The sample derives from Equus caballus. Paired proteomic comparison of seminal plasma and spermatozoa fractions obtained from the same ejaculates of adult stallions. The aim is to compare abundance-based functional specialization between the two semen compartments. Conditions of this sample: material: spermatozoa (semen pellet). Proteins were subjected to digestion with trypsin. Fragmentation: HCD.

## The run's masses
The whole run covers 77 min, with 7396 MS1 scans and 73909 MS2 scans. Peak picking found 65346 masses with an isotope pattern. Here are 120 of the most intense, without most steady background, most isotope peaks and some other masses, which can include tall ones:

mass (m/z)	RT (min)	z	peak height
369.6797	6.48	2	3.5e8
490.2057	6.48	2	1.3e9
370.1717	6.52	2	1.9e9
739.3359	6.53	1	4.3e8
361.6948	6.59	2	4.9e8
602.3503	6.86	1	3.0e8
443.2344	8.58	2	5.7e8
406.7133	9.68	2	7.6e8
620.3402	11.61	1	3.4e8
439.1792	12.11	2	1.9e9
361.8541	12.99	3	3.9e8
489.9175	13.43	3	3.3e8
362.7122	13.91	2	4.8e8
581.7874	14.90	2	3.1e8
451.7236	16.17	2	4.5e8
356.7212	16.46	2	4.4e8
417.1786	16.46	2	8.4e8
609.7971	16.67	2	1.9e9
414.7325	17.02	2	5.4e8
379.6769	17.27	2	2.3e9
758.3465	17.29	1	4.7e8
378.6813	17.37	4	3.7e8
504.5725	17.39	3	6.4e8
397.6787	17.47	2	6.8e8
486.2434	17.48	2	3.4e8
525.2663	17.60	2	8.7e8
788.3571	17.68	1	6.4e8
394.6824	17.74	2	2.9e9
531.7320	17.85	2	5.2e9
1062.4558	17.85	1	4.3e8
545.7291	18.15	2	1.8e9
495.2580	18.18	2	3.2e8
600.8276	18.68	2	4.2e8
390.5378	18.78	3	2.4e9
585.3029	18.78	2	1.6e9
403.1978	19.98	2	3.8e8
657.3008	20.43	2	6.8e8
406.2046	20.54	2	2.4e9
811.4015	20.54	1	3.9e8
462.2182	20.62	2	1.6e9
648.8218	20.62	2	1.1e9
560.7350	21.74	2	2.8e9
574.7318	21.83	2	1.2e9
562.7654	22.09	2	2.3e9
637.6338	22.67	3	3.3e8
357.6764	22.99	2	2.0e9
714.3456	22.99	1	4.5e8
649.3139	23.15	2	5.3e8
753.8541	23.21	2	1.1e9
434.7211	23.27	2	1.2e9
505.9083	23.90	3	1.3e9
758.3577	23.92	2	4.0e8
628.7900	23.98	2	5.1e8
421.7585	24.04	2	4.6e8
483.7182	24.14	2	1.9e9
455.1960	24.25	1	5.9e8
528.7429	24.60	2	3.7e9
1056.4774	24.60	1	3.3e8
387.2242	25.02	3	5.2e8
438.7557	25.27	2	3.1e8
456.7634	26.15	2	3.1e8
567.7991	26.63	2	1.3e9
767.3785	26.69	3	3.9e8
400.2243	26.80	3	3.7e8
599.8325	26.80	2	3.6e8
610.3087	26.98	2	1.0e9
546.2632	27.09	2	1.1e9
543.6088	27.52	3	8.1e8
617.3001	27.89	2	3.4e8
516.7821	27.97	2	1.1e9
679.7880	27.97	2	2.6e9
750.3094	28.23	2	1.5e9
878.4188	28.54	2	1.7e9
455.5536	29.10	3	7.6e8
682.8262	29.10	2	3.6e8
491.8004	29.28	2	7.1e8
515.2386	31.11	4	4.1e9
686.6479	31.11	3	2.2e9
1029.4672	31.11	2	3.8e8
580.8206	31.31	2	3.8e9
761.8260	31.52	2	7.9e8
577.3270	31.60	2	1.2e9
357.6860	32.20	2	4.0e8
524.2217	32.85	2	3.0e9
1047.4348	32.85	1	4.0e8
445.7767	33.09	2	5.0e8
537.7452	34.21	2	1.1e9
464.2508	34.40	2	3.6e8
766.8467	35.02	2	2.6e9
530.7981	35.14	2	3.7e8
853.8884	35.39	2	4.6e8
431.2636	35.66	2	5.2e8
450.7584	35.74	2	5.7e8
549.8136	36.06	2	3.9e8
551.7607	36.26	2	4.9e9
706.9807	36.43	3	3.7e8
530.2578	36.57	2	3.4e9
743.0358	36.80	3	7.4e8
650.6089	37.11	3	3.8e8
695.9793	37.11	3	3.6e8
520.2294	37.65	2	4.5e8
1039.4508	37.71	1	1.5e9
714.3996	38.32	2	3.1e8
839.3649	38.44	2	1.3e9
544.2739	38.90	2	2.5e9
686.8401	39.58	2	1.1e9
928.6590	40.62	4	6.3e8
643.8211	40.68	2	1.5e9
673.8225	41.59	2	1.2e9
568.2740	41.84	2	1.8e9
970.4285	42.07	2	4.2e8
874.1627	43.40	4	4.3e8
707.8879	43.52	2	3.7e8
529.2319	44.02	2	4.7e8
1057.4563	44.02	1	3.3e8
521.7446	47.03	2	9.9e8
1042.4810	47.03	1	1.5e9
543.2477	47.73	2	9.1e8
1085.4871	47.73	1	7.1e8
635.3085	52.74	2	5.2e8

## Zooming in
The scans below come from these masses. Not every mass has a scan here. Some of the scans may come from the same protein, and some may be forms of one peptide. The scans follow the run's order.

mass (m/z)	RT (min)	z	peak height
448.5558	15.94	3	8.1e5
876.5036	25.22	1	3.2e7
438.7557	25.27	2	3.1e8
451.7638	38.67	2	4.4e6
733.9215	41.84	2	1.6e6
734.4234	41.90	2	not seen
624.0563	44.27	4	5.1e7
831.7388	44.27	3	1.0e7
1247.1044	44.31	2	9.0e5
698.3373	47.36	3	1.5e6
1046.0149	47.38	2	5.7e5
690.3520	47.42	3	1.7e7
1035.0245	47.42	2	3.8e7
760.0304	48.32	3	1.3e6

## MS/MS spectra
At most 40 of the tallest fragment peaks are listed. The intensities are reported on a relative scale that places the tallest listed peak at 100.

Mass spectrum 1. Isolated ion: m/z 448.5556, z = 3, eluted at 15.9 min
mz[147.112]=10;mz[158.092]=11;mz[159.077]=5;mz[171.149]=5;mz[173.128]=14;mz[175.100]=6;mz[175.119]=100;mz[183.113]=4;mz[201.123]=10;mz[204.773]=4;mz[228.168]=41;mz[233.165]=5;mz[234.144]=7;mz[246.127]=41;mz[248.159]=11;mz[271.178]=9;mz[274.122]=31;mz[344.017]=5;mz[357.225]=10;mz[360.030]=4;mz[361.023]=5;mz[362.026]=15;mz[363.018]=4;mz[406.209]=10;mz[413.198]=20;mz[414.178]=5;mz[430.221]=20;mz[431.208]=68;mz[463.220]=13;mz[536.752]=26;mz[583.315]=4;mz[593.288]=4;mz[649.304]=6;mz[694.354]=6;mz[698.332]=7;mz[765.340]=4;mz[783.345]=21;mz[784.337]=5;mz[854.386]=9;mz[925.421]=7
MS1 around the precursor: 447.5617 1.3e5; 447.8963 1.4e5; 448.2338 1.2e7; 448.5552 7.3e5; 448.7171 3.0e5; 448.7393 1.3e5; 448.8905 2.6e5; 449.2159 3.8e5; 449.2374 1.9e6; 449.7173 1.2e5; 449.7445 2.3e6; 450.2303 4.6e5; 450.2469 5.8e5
Fragment annotation: y1 at 147.112, y2 at 234.144, y6 at 694.354, y7 at 854.386, y8 at 925.421, y8++ at 463.220, y9++ at 536.752, y10++ at 593.288, b2 at 159.077
Proposed sequence: ASIFAC(+57.02)SHVHSK
Assignment confidence: 0.90
Source protein: Metalloproteinase inhibitor 2 (A0A3Q2H3B8)

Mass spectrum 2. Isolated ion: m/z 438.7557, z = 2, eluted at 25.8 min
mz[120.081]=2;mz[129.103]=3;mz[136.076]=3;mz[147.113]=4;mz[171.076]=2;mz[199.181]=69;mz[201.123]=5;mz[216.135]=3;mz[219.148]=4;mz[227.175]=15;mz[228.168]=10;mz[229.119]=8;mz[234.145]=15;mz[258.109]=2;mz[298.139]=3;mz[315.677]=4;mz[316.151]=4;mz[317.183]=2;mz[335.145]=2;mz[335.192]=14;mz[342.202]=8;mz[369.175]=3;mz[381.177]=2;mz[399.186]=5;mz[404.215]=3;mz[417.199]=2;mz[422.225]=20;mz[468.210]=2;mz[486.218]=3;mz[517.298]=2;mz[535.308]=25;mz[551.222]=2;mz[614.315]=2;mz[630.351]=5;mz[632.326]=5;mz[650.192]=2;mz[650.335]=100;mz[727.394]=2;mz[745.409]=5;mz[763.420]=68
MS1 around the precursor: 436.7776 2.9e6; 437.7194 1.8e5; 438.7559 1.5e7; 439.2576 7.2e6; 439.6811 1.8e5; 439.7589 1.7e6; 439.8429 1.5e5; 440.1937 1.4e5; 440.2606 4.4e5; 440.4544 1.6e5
Fragment annotation: y1 at 147.113, y2 at 234.145, y3 at 335.192, y4 at 422.225, y5 at 535.308, y6 at 650.335, y7 at 763.420, b2 at 227.175, b3 at 342.202, y1-H2O at 129.103, y2-H2O at 216.135, y3-H2O at 317.183, y4-H2O at 404.215, y5-H2O at 517.298, y6-H2O at 632.326, y7-H2O at 745.409, a2 at 199.181, int LS at 201.123, int LD at 229.119, int DLS-H2O at 298.139, int DLS at 316.151, int DLST at 417.199
Proposed sequence: ILDLSTSK
Assignment confidence: 0.99
Source protein: Metalloproteinase inhibitor 2 (A0A3Q2H3B8)

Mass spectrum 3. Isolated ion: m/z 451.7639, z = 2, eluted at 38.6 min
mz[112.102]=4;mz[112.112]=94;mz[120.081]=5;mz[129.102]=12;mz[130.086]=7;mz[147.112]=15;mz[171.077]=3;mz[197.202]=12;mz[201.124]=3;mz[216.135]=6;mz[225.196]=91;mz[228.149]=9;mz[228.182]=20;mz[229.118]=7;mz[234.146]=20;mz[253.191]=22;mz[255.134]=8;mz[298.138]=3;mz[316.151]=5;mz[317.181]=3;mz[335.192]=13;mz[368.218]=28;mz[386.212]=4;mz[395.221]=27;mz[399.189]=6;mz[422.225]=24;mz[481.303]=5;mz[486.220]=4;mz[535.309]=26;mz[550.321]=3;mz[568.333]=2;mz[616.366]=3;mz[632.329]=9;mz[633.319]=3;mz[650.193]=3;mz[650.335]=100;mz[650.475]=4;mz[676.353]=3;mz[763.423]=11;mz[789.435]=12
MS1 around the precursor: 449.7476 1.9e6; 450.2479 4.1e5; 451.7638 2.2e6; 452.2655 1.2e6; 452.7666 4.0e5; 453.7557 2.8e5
Compared with scan 2, this peptide measures about 26.02 Da heavier. Shared peaks include scan 2's y1, y2, y3, y4, y5, y6 and y7. Moved by the same mass: that scan's b2 to 253.191, b3 to 368.218.
Fragment annotation: y1 at 147.112, y2 at 234.146, y3 at 335.192, y4 at 422.225, y5 at 535.309, y6 at 650.335, y7 at 763.423, b2 at 253.191, b3 at 368.218, b4 at 481.303, b5 at 568.333, y1-H2O at 129.102, y1-NH3 at 130.086, y2-H2O at 216.135, y3-H2O at 317.181, y6-H2O at 632.329, b5-H2O at 550.321, a1 at 112.112, a2 at 225.196, int LS at 201.124, int LD at 229.118, int DLS-H2O at 298.138, int DLS at 316.151
Proposed sequence: (+26.02)-ILDLSTSK
Assignment confidence: 0.70
Source protein: Metalloproteinase inhibitor 2 (A0A3Q2H3B8), if the peptide is right

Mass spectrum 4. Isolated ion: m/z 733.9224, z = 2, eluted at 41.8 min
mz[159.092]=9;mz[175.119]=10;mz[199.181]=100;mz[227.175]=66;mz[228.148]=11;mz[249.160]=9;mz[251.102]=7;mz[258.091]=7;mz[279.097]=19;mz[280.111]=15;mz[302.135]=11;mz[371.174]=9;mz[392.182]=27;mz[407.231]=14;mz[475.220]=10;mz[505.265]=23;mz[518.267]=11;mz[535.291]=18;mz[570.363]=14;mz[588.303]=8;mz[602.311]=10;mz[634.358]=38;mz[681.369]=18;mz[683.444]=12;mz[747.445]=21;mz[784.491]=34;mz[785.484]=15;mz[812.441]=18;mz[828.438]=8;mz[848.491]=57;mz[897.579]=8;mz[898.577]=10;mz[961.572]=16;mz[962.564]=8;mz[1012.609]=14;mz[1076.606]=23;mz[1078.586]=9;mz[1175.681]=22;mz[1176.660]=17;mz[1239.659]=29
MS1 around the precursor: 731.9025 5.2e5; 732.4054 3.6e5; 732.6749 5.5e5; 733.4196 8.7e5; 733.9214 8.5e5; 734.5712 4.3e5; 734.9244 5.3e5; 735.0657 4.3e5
Fragment annotation: y3 at 407.231, y4 at 535.291, y5 at 634.358, y6 at 747.445, y7 at 848.491, y8 at 961.572, y9 at 1076.606, y10 at 1239.659, b2 at 227.175, b4 at 505.265, y4-NH3 at 518.267, y5-CH4SO at 570.363, y6-CH4SO at 683.444, y7-CH4SO at 784.491, y8-CH4SO at 897.579, y9-CH4SO at 1012.609, a2 at 199.181, int YD-CO at 251.102, int YD at 279.097, int LYD at 392.182, y8-CH4SO isotope at 898.577
Proposed sequence: LLYDITIVQM(+15.99)IK with an M+1 precursor
Assignment confidence: 0.99
Source protein: Metalloproteinase inhibitor 2 (A0A3Q2H3B8)

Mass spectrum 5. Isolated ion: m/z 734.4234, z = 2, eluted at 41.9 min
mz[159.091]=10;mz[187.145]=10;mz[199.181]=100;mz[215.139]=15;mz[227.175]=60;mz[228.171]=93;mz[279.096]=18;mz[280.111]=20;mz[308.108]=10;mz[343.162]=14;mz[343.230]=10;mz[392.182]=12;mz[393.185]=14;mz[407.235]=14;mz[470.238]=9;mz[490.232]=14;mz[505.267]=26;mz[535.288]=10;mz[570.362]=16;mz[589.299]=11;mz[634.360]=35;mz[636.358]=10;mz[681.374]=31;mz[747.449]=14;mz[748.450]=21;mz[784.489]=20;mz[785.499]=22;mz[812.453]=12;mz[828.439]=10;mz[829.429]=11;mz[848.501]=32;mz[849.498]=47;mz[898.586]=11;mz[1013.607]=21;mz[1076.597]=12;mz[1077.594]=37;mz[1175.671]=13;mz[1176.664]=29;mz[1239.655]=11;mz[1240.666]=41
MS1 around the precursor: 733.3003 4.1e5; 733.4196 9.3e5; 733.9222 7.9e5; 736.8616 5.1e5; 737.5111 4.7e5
Fragment annotation: y3 at 407.235, y4 at 535.288, y5 at 634.360, y6 at 747.449, y7 at 848.501, y9 at 1076.597, y10 at 1239.655, b2 at 227.175, b4 at 505.267, y5-CH4SO at 570.362, y7-CH4SO at 784.489, y10-CH4SO at 1175.671, a2 at 199.181, int LYD at 392.182, y6 isotope at 748.450, y7-CH4SO isotope at 785.499, y7 isotope at 849.498, y9 isotope at 1077.594, y10-CH4SO isotope at 1176.664, y10 isotope at 1240.666
Proposed sequence: LLYDITIVQM(+15.99)IK with an M+2 precursor
Assignment confidence: 0.99
Source protein: Metalloproteinase inhibitor 2 (A0A3Q2H3B8)

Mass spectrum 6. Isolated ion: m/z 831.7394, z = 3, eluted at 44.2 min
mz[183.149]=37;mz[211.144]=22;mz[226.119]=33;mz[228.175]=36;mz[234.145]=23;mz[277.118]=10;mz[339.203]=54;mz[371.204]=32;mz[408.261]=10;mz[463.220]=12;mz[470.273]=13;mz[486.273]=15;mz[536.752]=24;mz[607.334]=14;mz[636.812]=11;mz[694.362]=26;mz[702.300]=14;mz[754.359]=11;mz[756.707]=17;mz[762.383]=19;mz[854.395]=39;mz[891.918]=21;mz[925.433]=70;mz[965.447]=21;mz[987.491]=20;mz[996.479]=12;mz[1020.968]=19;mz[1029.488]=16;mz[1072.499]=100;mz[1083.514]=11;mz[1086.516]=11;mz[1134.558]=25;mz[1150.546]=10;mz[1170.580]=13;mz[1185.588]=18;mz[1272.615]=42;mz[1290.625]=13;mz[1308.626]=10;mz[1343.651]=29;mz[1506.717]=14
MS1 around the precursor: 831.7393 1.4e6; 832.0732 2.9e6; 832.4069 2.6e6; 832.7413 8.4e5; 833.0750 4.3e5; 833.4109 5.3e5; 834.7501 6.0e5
Compared with scan 1, this peptide measures about 1149.55 Da heavier. Recurring here: that scan's y2, y6, y7, y8, y8++ and y9++. Moved by the same mass: scan 1's b2 to 1308.626 (b12 here).
Fragment annotation: y2 at 234.145, y3 at 371.204, y4 at 470.273, y5 at 607.334, y6 at 694.362, y7 at 854.395, y8 at 925.433, y8++ at 463.220, y9 at 1072.499, y9++ at 536.752, y10 at 1185.588, y11 at 1272.615, y11++ at 636.812, y12 at 1343.651, y13 at 1506.717, y15++ at 891.918, y16++ at 965.447, y17++ at 1029.488, y19++ at 1134.558, b3 at 226.119, b9 at 987.491, b10 at 1150.546, b12 at 1308.626, y17-NH3++ at 1020.968, b12-H2O at 1290.625, int PL-CO at 183.149, int PL at 211.144, int FE at 277.118, int PLQ at 339.203, int PLQF at 486.273, int PLQFFE at 762.383
Proposed sequence: GPAPLQFFEYASIFAC(+57.02)SHVHSK
Assignment confidence: 0.99
Source protein: Metalloproteinase inhibitor 2 (A0A3Q2H3B8)

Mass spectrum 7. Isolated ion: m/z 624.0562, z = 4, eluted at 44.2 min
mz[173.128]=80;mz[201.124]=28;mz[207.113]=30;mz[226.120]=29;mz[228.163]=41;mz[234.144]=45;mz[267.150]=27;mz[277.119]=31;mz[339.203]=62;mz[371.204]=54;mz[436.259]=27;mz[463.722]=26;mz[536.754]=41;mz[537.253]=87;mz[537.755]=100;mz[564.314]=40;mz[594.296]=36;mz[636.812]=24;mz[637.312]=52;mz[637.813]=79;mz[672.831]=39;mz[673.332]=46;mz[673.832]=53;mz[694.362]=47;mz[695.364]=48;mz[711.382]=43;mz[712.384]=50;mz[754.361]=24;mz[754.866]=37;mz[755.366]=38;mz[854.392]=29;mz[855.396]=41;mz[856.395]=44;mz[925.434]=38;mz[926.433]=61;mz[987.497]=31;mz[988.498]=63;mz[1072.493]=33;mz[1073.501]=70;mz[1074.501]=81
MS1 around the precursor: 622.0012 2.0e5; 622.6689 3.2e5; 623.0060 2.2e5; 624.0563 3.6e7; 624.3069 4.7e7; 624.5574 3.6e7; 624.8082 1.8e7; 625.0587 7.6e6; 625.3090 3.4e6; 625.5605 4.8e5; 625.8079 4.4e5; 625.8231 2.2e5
The same neutral mass as scan 6, at another charge and at about the same time. The peaks in common include that scan's y2, y3, y6, y7, y8, y9, y9++ and y11++.
Fragment annotation: y2 at 234.144, y3 at 371.204, y6 at 694.362, y7 at 854.392, y8 at 925.434, y9 at 1072.493, y9++ at 536.754, y11++ at 636.812, b3 at 226.120, b5 at 436.259, b6 at 564.314, b7 at 711.382, b9 at 987.497, int PLQ at 339.203
Proposed sequence: GPAPLQFFEYASIFAC(+57.02)SHVHSK
Assignment confidence: 0.99
Source protein: Metalloproteinase inhibitor 2 (A0A3Q2H3B8)

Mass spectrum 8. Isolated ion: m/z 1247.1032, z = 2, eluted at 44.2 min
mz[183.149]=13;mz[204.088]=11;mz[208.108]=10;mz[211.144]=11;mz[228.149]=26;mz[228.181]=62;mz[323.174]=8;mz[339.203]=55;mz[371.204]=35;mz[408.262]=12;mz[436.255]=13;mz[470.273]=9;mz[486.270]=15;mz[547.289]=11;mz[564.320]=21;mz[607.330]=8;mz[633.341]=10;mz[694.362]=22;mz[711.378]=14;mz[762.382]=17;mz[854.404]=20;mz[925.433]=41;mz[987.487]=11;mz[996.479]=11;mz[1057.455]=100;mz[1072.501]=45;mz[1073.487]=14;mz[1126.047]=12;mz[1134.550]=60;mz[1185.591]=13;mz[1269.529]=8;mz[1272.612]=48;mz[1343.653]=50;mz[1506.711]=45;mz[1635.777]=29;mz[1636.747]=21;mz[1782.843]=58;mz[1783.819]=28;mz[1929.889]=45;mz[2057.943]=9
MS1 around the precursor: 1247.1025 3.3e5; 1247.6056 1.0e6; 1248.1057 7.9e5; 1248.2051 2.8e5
Same neutral mass as scan 7, at another charge and at about the same time. Shared peaks include that scan's b6, b7, b9, y3, y6, y7, y8 and y9.
Fragment annotation: y3 at 371.204, y4 at 470.273, y5 at 607.330, y6 at 694.362, y7 at 854.404, y8 at 925.433, y9 at 1072.501, y10 at 1185.591, y11 at 1272.612, y12 at 1343.653, y13 at 1506.711, y14 at 1635.777, y15 at 1782.843, y16 at 1929.889, y17 at 2057.943, y19++ at 1134.550, b4 at 323.174, b5 at 436.255, b6 at 564.320, b7 at 711.378, b9 at 987.487, y19-NH3++ at 1126.047, b3-H2O at 208.108, b6-NH3 at 547.289, a5 at 408.262, int PL-CO at 183.149, int PL at 211.144, int PLQ at 339.203, int PLQF at 486.270, int PLQFF at 633.341, int PLQFFE at 762.382
Proposed sequence: GPAPLQFFEYASIFAC(+57.02)SHVHSK
Assignment confidence: 0.99
Source protein: Metalloproteinase inhibitor 2 (A0A3Q2H3B8)

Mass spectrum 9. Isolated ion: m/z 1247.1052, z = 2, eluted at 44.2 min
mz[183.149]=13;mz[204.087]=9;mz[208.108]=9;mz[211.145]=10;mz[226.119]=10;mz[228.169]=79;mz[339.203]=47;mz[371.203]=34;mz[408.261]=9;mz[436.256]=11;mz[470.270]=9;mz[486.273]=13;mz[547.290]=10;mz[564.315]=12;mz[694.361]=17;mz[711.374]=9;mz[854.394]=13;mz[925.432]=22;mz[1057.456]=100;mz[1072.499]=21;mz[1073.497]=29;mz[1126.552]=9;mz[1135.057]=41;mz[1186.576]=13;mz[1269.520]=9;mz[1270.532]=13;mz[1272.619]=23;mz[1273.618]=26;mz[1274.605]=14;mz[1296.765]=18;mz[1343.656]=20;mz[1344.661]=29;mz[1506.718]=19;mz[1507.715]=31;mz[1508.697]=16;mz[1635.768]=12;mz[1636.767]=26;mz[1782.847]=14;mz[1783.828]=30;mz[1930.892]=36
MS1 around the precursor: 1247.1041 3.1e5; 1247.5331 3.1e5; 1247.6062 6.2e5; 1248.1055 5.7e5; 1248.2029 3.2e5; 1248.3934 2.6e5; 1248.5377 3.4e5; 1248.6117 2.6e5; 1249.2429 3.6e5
The same neutral mass as scan 7, in a different charge state and at about the same time. Recurring here: scan 7's b3, b5, b6, y3, y6, y7, y8 and y9.
Fragment annotation: y3 at 371.203, y4 at 470.270, y6 at 694.361, y7 at 854.394, y8 at 925.432, y9 at 1072.499, y11 at 1272.619, y12 at 1343.656, y13 at 1506.718, y14 at 1635.768, y15 at 1782.847, b3 at 226.119, b5 at 436.256, b6 at 564.315, b3-H2O at 208.108, b6-NH3 at 547.290, a5 at 408.261, int PLQ at 339.203, int PLQF at 486.273, y11 isotope at 1273.618, y12 isotope at 1344.661, y13 isotope at 1507.715
Proposed sequence: GPAPLQFFEYASIFAC(+57.02)SHVHSK
Assignment confidence: 0.99
Source protein: Metalloproteinase inhibitor 2 (A0A3Q2H3B8)

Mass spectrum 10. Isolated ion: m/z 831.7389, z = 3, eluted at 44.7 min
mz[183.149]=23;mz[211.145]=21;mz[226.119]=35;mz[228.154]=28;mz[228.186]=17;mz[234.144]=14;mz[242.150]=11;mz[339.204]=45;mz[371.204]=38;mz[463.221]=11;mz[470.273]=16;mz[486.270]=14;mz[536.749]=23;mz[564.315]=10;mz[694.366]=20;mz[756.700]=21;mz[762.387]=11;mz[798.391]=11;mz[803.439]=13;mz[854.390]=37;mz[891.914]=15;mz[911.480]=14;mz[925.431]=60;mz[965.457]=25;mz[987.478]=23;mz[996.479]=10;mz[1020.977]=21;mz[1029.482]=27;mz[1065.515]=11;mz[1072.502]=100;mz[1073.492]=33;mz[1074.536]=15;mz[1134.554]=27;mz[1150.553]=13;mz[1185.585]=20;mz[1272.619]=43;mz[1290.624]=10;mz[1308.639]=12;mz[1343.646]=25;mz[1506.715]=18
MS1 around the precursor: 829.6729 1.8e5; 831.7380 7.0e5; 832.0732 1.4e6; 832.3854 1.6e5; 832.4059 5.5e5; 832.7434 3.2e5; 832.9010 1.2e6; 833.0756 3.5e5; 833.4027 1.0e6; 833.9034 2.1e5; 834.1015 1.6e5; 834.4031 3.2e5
The same neutral mass as scan 7, in a different charge state. The peaks in common include scan 7's b6, y2, y3, y6, y7, y8, y9 and y9++.
Fragment annotation: y2 at 234.144, y3 at 371.204, y4 at 470.273, y6 at 694.366, y7 at 854.390, y8 at 925.431, y8++ at 463.221, y9 at 1072.502, y9++ at 536.749, y10 at 1185.585, y11 at 1272.619, y12 at 1343.646, y13 at 1506.715, y15++ at 891.914, y16++ at 965.457, y17++ at 1029.482, y19++ at 1134.554, y19+++ at 756.700, b3 at 226.119, b6 at 564.315, b10 at 1150.553, b12 at 1308.639, y17-NH3++ at 1020.977, b12-H2O at 1290.624, int PL-CO at 183.149, int PL at 211.145, int LQ at 242.150, int PLQ at 339.204, int PLQF at 486.270, int PLQFFE at 762.387
Proposed sequence: GPAPLQFFEYASIFAC(+57.02)SHVHSK
Assignment confidence: 0.99
Source protein: Metalloproteinase inhibitor 2 (A0A3Q2H3B8)

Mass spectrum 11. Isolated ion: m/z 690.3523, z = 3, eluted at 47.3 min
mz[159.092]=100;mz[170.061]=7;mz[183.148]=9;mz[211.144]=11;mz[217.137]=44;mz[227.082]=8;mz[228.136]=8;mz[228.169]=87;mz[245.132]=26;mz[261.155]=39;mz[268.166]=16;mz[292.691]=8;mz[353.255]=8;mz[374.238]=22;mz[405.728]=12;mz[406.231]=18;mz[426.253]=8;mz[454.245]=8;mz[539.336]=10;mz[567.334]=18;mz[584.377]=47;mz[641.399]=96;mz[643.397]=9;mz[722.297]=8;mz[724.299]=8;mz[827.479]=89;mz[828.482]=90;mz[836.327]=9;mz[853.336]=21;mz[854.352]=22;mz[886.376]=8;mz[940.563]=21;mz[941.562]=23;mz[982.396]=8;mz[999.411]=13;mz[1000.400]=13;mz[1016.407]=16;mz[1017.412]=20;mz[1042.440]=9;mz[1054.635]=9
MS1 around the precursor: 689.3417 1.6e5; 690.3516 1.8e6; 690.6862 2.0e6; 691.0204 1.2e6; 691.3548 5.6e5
Fragment annotation: y2 at 261.155, y3 at 374.238, y5 at 584.377, y5++ at 292.691, y6 at 641.399, y7 at 827.479, y8 at 940.563, b2 at 245.132, b6 at 724.299, b7 at 853.336, b8 at 1016.407, y7-NH3++ at 405.728, a2 at 217.137, int PL-CO at 183.148, int PL at 211.144, int IN at 228.136, int GPL at 268.166, int IWGP at 454.245, imm. W at 159.092, y7 isotope at 828.482, y8 isotope at 941.562
Proposed sequence: MLYSNDEYLIWGPLINK
Assignment confidence: 0.99
Source protein: Metalloproteinase inhibitor 2 (A0A3Q2H3B8)

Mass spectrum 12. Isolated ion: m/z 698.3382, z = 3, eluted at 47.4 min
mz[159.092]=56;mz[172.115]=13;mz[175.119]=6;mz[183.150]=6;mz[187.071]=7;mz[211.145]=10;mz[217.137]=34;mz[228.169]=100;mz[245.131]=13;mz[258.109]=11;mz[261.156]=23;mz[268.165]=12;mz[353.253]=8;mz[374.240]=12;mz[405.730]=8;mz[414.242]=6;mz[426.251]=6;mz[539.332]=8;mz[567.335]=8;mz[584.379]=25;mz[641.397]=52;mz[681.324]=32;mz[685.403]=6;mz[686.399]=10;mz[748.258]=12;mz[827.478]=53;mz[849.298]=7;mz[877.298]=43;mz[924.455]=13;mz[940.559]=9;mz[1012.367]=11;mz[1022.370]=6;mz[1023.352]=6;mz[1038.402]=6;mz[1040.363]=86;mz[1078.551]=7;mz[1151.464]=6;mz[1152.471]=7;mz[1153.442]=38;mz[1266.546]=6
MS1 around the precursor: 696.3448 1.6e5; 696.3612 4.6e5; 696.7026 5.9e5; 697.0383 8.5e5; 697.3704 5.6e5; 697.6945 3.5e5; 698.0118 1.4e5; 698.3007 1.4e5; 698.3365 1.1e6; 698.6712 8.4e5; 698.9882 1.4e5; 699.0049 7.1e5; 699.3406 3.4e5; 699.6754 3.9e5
Relative to scan 11, this peptide measures about 23.96 Da heavier. The peaks in common include scan 11's b2, y2, y3, y5, y6, y7 and y8. Moved by the same mass: that scan's b6 to 748.258, b7 to 877.298, b8 to 1040.363.
Fragment annotation: y2 at 261.156, y3 at 374.240, y5 at 584.379, y6 at 641.397, y7 at 827.478, y7++ at 414.242, y8 at 940.559, b2 at 245.131, b6 at 748.258, b7 at 877.298, b8 at 1040.363, b9 at 1153.442, b10 at 1266.546, y7-NH3++ at 405.730, a2 at 217.137, a7 at 849.298, a8 at 1012.367, int PL-CO at 183.150, int PL at 211.145, int GPL at 268.165, imm. W at 159.092
Proposed sequence: MLYSNDEYLIWGPLINK, carrying an aluminium ion in place of three protons (+23.958 Da) at an undetermined site
Assignment confidence: 0.90
Source protein: Metalloproteinase inhibitor 2 (A0A3Q2H3B8)

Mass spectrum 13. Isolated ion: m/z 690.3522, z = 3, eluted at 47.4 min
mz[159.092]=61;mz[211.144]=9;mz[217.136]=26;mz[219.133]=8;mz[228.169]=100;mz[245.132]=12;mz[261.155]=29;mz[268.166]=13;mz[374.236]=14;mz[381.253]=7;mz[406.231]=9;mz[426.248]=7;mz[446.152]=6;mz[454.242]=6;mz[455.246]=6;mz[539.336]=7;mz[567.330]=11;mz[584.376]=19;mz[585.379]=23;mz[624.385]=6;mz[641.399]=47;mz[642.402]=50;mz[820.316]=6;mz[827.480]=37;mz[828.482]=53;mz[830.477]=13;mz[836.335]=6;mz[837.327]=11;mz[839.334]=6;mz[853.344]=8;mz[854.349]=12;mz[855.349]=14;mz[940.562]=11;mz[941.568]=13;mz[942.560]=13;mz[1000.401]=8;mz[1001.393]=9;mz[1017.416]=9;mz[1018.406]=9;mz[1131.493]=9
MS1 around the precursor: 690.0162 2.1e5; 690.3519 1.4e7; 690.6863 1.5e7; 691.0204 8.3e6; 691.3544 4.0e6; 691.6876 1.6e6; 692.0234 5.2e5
Same precursor as scan 11 and at about the same time. Recurring here: scan 11's b2, b7, y2, y3, y5, y6, y7 and y8.
Fragment annotation: y2 at 261.155, y3 at 374.236, y5 at 584.376, y6 at 641.399, y7 at 827.480, y8 at 940.562, b2 at 245.132, b7 at 853.344, a2 at 217.136, int GPL at 268.166, int GPLI at 381.253, int SNDE at 446.152, int IWGP at 454.242, imm. W at 159.092
Proposed sequence: MLYSNDEYLIWGPLINK
Assignment confidence: 0.99
Source protein: Metalloproteinase inhibitor 2 (A0A3Q2H3B8)

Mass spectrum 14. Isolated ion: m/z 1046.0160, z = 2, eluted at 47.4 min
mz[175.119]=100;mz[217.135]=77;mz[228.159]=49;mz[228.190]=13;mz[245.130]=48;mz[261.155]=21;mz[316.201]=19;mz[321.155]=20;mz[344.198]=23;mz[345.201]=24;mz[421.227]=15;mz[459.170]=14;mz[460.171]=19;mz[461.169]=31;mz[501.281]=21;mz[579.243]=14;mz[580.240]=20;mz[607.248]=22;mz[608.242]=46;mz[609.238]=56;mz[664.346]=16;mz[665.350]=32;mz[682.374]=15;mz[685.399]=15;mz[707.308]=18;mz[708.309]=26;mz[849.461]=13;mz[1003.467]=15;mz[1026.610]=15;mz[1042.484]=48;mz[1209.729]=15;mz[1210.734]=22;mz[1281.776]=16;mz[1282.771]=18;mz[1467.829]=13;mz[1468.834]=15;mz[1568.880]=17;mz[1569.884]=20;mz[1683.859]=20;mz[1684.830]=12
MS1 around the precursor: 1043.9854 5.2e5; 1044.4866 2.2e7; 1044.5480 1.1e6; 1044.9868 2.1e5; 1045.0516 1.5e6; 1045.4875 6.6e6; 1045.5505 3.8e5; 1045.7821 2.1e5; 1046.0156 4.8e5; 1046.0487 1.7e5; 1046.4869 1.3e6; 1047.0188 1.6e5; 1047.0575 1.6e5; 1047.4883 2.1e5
Fragment annotation: none
Proposed sequence: no reliable match

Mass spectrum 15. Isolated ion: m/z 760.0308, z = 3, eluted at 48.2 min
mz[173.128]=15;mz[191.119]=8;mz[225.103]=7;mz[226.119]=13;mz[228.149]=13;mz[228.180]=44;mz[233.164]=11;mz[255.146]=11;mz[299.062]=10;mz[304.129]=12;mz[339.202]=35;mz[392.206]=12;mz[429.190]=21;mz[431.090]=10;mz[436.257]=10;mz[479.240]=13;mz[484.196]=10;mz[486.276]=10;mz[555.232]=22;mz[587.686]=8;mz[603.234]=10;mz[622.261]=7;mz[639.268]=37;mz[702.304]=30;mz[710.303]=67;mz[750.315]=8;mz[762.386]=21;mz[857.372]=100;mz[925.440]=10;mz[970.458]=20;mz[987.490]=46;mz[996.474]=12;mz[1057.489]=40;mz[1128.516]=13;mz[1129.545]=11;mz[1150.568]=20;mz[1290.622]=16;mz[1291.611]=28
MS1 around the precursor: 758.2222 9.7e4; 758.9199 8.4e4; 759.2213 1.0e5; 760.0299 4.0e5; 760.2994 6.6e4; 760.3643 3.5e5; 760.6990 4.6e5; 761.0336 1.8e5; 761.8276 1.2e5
Compared with scan 8, the neutral mass is about 215.12 Da lighter. The peaks in common include that scan's b5 and b9. Shifted by that mass: that scan's y4 to 255.146 (y2 here), y5 to 392.206 (y3 here), y6 to 479.240 (y4 here), y7 to 639.268 (y5 here), y8 to 710.303 (y6 here).
Fragment annotation: y2 at 255.146, y3 at 392.206, y4 at 479.240, y5 at 639.268, y6 at 710.303, y7 at 857.372, y7++ at 429.190, y8 at 970.458, y9 at 1057.489, y10 at 1128.516, b3 at 226.119, b5 at 436.257, b9 at 987.490, b10 at 1150.568, b12-H2O at 1290.622, int PLQ at 339.202, int C(+57.02)SHV at 484.196, int PLQFFE at 762.386
Proposed sequence: GPAPLQFFEYASIFAC(+57.02)SHVH
Assignment confidence: 0.99
Source protein: Metalloproteinase inhibitor 2 (A0A3Q2H3B8)

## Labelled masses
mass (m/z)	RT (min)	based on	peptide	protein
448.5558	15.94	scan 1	ASIFAC(+57.02)SHVHSK	Metalloproteinase inhibitor 2 (A0A3Q2H3B8)
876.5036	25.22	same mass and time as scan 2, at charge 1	ILDLSTSK	Metalloproteinase inhibitor 2 (A0A3Q2H3B8)
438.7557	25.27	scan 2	ILDLSTSK	Metalloproteinase inhibitor 2 (A0A3Q2H3B8)
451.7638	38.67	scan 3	(+26.02)-ILDLSTSK (uncertain)	Metalloproteinase inhibitor 2 (A0A3Q2H3B8), if the peptide is right
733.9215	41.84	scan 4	LLYDITIVQM(+15.99)IK with an M+1 precursor	Metalloproteinase inhibitor 2 (A0A3Q2H3B8)
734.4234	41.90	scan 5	LLYDITIVQM(+15.99)IK with an M+2 precursor	Metalloproteinase inhibitor 2 (A0A3Q2H3B8)
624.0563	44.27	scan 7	GPAPLQFFEYASIFAC(+57.02)SHVHSK	Metalloproteinase inhibitor 2 (A0A3Q2H3B8)
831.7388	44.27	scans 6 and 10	GPAPLQFFEYASIFAC(+57.02)SHVHSK	Metalloproteinase inhibitor 2 (A0A3Q2H3B8)
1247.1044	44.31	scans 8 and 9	GPAPLQFFEYASIFAC(+57.02)SHVHSK	Metalloproteinase inhibitor 2 (A0A3Q2H3B8)
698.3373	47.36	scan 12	MLYSNDEYLIWGPLINK, carrying an aluminium ion in place of three protons (+23.958 Da) at an undetermined site	Metalloproteinase inhibitor 2 (A0A3Q2H3B8)
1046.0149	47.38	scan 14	unassigned	-
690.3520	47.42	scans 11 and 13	MLYSNDEYLIWGPLINK	Metalloproteinase inhibitor 2 (A0A3Q2H3B8)
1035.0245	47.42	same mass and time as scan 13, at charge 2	MLYSNDEYLIWGPLINK	Metalloproteinase inhibitor 2 (A0A3Q2H3B8)
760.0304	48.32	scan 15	GPAPLQFFEYASIFAC(+57.02)SHVH	Metalloproteinase inhibitor 2 (A0A3Q2H3B8)

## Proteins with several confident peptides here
- Scans 1, 2, 4, 5, 6, 7, 8, 9, 10, 11, 12, 13 and 15: 6 peptides of Metalloproteinase inhibitor 2 (A0A3Q2H3B8). These scans cover residues 49-107 of its 197 residues. Scan 3 may belong here too.